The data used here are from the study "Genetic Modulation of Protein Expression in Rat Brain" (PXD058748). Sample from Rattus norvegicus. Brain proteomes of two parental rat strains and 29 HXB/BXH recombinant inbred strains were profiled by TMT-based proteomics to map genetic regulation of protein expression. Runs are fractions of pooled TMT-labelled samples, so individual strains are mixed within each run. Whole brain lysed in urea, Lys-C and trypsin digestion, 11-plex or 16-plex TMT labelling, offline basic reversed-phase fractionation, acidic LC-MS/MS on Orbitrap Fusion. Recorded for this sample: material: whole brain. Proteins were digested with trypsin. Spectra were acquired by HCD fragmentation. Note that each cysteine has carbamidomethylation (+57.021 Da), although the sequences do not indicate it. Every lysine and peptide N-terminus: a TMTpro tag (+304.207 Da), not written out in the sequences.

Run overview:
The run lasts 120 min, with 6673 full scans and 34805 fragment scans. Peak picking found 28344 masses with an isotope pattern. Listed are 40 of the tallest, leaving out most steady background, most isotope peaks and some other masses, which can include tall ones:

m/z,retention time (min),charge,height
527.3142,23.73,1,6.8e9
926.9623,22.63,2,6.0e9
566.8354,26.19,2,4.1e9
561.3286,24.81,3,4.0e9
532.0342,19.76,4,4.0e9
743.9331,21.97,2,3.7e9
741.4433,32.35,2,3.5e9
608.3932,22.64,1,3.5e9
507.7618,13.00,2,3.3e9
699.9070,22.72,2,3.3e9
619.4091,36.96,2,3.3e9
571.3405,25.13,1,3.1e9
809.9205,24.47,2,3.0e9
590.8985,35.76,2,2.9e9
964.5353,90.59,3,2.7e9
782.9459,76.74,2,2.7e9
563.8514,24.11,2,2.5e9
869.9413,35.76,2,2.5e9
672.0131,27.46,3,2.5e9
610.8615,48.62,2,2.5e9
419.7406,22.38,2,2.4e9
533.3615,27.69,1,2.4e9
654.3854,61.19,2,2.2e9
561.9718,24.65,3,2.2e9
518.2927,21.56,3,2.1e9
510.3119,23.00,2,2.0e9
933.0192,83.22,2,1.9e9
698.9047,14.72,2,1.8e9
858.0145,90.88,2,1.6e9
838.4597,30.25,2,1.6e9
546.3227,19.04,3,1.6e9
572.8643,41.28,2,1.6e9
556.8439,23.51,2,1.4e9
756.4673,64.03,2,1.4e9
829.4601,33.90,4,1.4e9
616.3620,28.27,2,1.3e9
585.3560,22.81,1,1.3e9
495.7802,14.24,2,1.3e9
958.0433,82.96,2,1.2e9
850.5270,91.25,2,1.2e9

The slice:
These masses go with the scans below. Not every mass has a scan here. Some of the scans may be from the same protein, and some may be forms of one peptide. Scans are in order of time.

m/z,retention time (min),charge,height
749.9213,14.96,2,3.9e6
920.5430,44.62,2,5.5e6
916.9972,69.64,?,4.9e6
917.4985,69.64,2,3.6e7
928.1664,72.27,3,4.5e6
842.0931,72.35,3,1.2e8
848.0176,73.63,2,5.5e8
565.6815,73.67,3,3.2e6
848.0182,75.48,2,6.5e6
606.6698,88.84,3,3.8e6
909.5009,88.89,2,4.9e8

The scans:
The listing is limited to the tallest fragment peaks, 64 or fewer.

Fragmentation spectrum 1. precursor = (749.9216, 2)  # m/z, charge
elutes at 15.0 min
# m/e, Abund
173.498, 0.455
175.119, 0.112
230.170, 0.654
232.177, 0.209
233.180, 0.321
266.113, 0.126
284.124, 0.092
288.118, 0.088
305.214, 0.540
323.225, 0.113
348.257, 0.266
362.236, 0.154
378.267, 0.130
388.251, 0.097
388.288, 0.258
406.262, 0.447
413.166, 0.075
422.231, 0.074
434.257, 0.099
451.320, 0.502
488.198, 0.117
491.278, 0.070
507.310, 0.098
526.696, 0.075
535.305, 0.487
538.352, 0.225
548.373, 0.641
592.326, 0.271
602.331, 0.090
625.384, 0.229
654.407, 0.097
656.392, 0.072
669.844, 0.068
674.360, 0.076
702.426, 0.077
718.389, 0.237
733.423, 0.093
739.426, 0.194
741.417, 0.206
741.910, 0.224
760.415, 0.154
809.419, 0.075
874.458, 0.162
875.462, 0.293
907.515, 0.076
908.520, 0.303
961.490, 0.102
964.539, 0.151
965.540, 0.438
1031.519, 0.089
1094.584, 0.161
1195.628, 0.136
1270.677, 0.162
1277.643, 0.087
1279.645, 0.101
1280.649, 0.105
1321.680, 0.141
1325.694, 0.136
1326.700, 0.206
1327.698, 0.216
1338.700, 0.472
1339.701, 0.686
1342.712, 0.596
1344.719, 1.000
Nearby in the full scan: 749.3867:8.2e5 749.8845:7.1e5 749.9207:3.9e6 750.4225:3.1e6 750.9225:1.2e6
ID: TEGPANSSK
Conf.: very high, 99%
From: Ras-related protein Rab-15 (Rab15, P35289)
Labelled peaks: 266.113 int. EGP-H2O; 284.124 int. EGP; 305.214 tag ion; 378.267 a1; 406.262 b1; 451.320 y1; 507.310 a2; 535.305 b2; 538.352 y2; 592.326 b3; 625.384 y3; 739.426 y4; 760.415 b5; 874.458 b6; 907.515 y6; 961.490 b7; 964.539 y7

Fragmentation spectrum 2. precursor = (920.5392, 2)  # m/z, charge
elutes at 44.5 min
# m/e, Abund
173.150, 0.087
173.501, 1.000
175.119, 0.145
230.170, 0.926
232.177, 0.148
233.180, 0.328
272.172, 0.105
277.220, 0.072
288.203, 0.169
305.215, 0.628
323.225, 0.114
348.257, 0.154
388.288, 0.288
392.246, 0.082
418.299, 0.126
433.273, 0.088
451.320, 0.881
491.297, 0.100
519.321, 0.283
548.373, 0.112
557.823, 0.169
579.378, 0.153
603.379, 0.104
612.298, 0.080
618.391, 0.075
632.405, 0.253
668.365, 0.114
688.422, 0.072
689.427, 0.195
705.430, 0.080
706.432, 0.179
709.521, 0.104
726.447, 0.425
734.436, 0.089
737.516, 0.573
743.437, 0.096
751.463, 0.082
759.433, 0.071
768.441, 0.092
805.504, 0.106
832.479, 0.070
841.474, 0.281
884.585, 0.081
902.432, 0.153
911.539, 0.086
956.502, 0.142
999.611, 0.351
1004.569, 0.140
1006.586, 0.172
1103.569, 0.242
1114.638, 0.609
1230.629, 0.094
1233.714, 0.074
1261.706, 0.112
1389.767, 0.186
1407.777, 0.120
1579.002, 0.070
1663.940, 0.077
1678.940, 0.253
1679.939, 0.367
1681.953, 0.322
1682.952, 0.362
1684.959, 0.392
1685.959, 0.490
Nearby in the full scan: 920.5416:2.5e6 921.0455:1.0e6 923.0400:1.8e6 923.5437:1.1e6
ID: KFDDFQK
Conf.: very high, 99%
From: Spectrin alpha chain, non-erythrocytic 1 (Sptan1, P16086)
Labelled peaks: 305.215 tag ion; 451.320 y1; 557.823 b4^2+; 579.378 y2; 709.521 a1; 726.447 y3; 737.516 b1; 841.474 y4; 884.585 b2; 911.539 prec-H2O^2+; 956.502 y5; 999.611 b3; 1103.569 y6; 1114.638 b4; 1233.714 a5; 1261.706 b5; 1389.767 b6

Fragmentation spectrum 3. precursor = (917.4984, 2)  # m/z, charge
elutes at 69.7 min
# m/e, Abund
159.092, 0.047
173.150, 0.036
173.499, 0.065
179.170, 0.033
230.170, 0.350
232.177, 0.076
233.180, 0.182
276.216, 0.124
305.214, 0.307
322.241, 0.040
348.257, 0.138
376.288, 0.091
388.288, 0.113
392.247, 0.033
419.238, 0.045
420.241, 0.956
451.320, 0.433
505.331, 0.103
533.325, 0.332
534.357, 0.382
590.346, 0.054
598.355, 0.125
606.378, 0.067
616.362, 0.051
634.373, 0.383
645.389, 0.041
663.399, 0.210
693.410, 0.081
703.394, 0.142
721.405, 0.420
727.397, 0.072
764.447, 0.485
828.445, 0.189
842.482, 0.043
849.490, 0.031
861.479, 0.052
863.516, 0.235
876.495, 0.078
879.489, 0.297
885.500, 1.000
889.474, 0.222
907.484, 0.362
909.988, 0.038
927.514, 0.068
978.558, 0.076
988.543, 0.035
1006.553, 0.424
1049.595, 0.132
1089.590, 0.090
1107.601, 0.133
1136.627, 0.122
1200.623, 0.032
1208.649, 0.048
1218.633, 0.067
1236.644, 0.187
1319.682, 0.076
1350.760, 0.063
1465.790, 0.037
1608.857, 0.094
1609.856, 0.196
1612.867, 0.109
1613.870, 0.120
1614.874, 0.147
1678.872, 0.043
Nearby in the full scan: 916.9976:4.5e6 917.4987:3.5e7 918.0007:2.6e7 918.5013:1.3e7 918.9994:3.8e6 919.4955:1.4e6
ID: DLTSWVTEM[Oxidation]K
Conf.: very high, 99%
From: Spectrin alpha chain, non-erythrocytic 1 (Sptan1, P16086)
Labelled peaks: 159.092 Imm-W; 305.214 tag ion; 392.247 a1; 420.241 b1; 451.320 y1; 505.331 a2; 533.325 b2; 534.357 y2-CH4SO; 598.355 y2; 606.378 a3; 616.362 b3-H2O; 634.373 b3; 663.399 y3-CH4SO; 693.410 a4; 703.394 b4-H2O; 721.405 b4; 727.397 y3; 764.447 y4-CH4SO; 828.445 y4; 863.516 y5-CH4SO; 879.489 a5; 885.500 prec-CH4SO^2+; 889.474 b5-H2O; 907.484 b5; 927.514 y5; 978.558 a6; 988.543 b6-H2O; 1006.553 b6; 1049.595 y6-CH4SO; 1089.590 b7-H2O; 1107.601 b7; 1136.627 y7-CH4SO; 1200.623 y7; 1208.649 a8; 1218.633 b8-H2O; 1236.644 b8; 1319.682 b9-CH4SO; 1350.760 y9-CH4SO

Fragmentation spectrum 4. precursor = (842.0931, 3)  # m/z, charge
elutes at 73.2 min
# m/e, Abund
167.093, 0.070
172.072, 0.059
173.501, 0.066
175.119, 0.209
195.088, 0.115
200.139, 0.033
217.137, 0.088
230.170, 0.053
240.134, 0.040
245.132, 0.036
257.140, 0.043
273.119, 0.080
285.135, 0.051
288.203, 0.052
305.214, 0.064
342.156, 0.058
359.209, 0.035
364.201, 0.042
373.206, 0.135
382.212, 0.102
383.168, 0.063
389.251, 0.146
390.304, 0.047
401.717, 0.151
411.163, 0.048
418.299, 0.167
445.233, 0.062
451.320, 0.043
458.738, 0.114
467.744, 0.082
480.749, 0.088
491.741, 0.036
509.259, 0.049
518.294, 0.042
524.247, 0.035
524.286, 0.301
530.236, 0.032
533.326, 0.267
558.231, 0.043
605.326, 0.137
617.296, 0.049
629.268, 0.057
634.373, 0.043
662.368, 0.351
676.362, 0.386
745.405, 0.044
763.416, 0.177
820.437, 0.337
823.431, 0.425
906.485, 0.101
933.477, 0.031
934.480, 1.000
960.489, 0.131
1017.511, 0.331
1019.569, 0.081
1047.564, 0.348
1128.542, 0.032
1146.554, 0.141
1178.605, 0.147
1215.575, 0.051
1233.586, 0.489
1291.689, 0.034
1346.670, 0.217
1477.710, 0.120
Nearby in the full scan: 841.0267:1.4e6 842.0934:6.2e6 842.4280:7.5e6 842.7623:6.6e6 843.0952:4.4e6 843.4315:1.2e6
ID: LDETGNLMISEGHFASETIR
Conf.: very high, 99%
From: Spectrin alpha chain, non-erythrocytic 1 (Sptan1, P16086)
Labelled peaks: 167.093 int. GH-CO; 172.072 int. GN; 175.119 y1; 195.088 int. GH; 217.137 int. LM-CO; 245.132 int. LM; 257.140 int. HF-CO; 273.119 int. TGN; 285.135 int. HF; 288.203 y2; 305.214 tag ion; 342.156 int. GHF; 389.251 y3; 390.304 a1; 411.163 int. SEGH; 418.299 b1; 480.749 y8^2+; 509.259 y9^2+; 518.294 y4; 533.326 b2; 605.326 y5; 617.296 y11^2+; 634.373 a3; 662.368 b3; 676.362 y6; 745.405 b4-H2O; 763.416 b4; 820.437 b5; 823.431 y7; 906.485 a6; 934.480 b6; 960.489 y8; 1017.511 y9; 1019.569 a7; 1047.564 b7; 1128.542 y10-H2O; 1146.554 y10; 1178.605 b8; 1215.575 y11-H2O; 1233.586 y11; 1291.689 b9; 1346.670 y12; 1477.710 y13

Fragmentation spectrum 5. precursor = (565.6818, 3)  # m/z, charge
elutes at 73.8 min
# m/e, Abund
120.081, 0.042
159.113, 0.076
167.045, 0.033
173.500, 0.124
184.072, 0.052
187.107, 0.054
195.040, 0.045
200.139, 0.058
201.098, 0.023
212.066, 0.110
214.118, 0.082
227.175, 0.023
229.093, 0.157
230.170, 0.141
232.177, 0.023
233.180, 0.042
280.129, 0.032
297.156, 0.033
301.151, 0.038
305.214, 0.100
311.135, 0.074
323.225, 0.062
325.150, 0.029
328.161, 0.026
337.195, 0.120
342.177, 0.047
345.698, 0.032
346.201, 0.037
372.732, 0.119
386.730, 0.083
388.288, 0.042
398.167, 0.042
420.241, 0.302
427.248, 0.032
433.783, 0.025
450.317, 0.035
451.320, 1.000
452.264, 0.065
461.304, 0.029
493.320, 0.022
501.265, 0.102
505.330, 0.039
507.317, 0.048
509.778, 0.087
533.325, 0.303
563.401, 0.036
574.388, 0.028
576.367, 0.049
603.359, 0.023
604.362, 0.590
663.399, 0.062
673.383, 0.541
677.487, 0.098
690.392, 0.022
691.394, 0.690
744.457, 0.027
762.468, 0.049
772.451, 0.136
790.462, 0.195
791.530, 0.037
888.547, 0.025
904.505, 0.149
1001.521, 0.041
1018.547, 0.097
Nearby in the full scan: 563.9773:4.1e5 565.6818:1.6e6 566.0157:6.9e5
ID: DLASVNNLLK
Conf.: very high, 99%
From: Spectrin alpha chain, non-erythrocytic 1 (Sptan1, P16086)
Labelled peaks: 159.113 int. SV-CO; 187.107 int. SV; 201.098 int. NN-CO; 214.118 int. VN; 227.175 int. LL; 229.093 int. NN; 301.151 int. SVN; 305.214 tag ion; 328.161 int. VNN; 342.177 int. NNL; 420.241 b1; 451.320 y1; 505.330 a2; 533.325 b2; 576.367 a3; 604.362 b3; 663.399 a4; 673.383 b4-H2O; 677.487 y3; 691.394 b4; 762.468 a5; 772.451 b5-H2O; 790.462 b5; 791.530 y4; 888.547 y5-NH3; 904.505 b6; 1001.521 b7-NH3; 1018.547 b7

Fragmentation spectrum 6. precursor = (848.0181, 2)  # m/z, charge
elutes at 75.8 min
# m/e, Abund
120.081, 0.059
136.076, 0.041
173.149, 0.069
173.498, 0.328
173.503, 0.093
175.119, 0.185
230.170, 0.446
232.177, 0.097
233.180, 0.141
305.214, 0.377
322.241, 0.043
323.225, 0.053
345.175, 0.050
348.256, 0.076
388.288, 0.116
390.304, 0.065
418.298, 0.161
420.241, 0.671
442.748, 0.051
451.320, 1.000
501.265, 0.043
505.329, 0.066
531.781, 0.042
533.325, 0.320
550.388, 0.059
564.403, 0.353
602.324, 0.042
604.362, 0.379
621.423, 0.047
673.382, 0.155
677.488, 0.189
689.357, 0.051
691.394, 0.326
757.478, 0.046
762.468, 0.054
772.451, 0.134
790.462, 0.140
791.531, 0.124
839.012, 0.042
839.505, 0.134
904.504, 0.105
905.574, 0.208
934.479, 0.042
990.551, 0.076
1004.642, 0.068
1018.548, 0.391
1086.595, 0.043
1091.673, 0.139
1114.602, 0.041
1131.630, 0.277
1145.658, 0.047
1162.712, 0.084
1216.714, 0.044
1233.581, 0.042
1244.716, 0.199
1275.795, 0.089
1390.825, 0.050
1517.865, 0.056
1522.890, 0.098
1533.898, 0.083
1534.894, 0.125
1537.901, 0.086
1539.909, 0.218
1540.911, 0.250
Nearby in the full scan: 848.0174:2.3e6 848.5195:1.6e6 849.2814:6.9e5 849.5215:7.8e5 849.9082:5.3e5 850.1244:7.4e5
The same neutral mass as scan 5, in a different charge state, but 2 min later. Recurring here: that scan's b3, b4, b5, b6, b7, y1, y3 and y4.
ID: DLASVNNLLK
Conf.: very high, 99%
From: Spectrin alpha chain, non-erythrocytic 1 (Sptan1, P16086)
Labelled peaks: 305.214 tag ion; 420.241 b1; 451.320 y1; 505.329 a2; 533.325 b2; 564.403 y2; 604.362 b3; 673.382 b4-H2O; 677.488 y3; 691.394 b4; 762.468 a5; 772.451 b5-H2O; 790.462 b5; 791.531 y4; 839.012 prec-H2O^2+; 839.505 prec-NH3^2+; 904.504 b6; 905.574 y5; 990.551 a7; 1004.642 y6; 1018.548 b7; 1091.673 y7; 1114.602 b8-NH3; 1131.630 b8; 1162.712 y8; 1216.714 a9; 1244.716 b9; 1275.795 y9

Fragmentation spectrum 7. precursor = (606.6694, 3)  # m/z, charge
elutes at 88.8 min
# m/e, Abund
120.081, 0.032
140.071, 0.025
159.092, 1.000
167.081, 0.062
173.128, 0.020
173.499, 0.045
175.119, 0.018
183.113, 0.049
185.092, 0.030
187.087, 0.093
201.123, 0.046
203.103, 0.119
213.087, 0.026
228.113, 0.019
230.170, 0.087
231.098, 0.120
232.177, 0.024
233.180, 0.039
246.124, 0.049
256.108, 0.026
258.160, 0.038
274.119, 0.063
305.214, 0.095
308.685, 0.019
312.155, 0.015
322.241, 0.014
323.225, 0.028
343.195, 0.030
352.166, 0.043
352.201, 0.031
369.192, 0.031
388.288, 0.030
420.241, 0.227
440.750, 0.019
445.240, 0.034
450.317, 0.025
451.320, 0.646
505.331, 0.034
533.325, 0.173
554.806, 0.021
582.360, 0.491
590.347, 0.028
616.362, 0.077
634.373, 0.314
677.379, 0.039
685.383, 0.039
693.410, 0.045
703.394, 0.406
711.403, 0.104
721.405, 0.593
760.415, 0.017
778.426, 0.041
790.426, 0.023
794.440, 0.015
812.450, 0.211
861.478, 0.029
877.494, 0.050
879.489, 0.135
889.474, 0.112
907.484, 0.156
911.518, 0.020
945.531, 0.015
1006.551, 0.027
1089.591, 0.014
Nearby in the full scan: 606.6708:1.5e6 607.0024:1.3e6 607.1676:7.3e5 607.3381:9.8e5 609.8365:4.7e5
Against scan 3, this peptide measures about 16.00 Da lighter. Shared peaks include that scan's b1, b2, b3, b4, b5, b6 and y1. Moved by the same mass: scan 3's y2 to 582.360, y3 to 711.403, y4 to 812.450, y5 to 911.518.
ID: DLTSWVTEMK
Conf.: very high, 99%
From: Spectrin alpha chain, non-erythrocytic 1 (Sptan1, P16086)
Labelled peaks: 159.092 Imm-W; 173.128 int. VT-CO; 183.113 int. VT-H2O; 201.123 int. VT; 203.103 int. TE-CO; 213.087 int. TE-H2O; 231.098 int. TE; 246.124 int. SW-CO; 256.108 int. SW-H2O; 274.119 int. SW; 305.214 tag ion; 420.241 b1; 451.320 y1; 505.331 a2; 533.325 b2; 582.360 y2; 616.362 b3-H2O; 634.373 b3; 693.410 a4; 703.394 b4-H2O; 711.403 y3; 721.405 b4; 794.440 y4-H2O; 812.450 y4; 879.489 a5; 889.474 b5-H2O; 907.484 b5; 911.518 y5; 1006.551 b6; 1089.591 b7-H2O

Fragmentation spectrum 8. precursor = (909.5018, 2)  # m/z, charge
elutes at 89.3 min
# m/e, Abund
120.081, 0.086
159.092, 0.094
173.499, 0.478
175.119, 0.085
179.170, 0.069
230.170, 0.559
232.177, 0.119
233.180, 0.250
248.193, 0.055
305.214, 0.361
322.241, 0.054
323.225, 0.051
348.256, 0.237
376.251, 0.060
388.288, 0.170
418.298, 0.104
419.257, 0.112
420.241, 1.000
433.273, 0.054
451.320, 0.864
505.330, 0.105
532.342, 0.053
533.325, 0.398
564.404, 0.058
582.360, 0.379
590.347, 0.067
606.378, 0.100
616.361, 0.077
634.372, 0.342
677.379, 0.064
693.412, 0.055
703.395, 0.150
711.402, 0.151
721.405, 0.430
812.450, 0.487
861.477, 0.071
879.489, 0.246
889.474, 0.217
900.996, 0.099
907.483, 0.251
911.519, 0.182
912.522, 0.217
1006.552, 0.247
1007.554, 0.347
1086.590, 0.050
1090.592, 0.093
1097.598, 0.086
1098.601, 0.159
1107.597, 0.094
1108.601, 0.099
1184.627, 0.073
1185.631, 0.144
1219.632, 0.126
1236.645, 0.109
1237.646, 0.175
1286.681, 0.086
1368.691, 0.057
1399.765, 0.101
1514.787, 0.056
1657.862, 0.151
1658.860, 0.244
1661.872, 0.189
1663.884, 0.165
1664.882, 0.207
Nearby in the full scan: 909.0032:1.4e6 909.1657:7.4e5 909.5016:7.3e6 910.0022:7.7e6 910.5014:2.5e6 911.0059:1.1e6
The same neutral mass as scan 7, at another charge and at about the same time. The peaks in common include scan 7's b4, b5, b6, y1, y2, y3, y4 and y5.
ID: DLTSWVTEMK
Conf.: very high, 99%
From: Spectrin alpha chain, non-erythrocytic 1 (Sptan1, P16086)
Labelled peaks: 159.092 Imm-W; 305.214 tag ion; 420.241 b1; 451.320 y1; 505.330 a2; 533.325 b2; 582.360 y2; 606.378 a3; 616.361 b3-H2O; 634.372 b3; 693.412 a4; 703.395 b4-H2O; 711.402 y3; 721.405 b4; 812.450 y4; 879.489 a5; 889.474 b5-H2O; 900.996 prec-NH3^2+; 907.483 b5; 911.519 y5; 1006.552 b6; 1097.598 y6; 1107.597 b7; 1108.601 b7 iso1; 1184.627 y7; 1236.645 b8

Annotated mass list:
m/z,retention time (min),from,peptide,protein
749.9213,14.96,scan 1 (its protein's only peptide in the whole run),TEGPANSSK,Rab15 (rests on one peptide)
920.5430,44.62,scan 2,KFDDFQK,Sptan1
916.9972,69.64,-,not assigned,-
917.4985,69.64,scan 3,DLTSWVTEM[Oxidation]K,Sptan1
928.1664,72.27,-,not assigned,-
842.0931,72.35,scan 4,LDETGNLMISEGHFASETIR,Sptan1
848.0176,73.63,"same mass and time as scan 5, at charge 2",DLASVNNLLK,Sptan1
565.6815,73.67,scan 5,DLASVNNLLK,Sptan1
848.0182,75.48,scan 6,DLASVNNLLK,Sptan1
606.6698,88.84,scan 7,DLTSWVTEMK,Sptan1
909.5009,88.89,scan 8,DLTSWVTEMK,Sptan1

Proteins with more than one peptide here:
- Scans 2, 3, 4, 5, 6, 7 and 8: 4 peptides of Spectrin alpha chain, non-erythrocytic 1 (Sptan1, P16086). These scans cover residues 102-121, 372-381, 1132-1138 and 1689-1698 of its 2472 residues.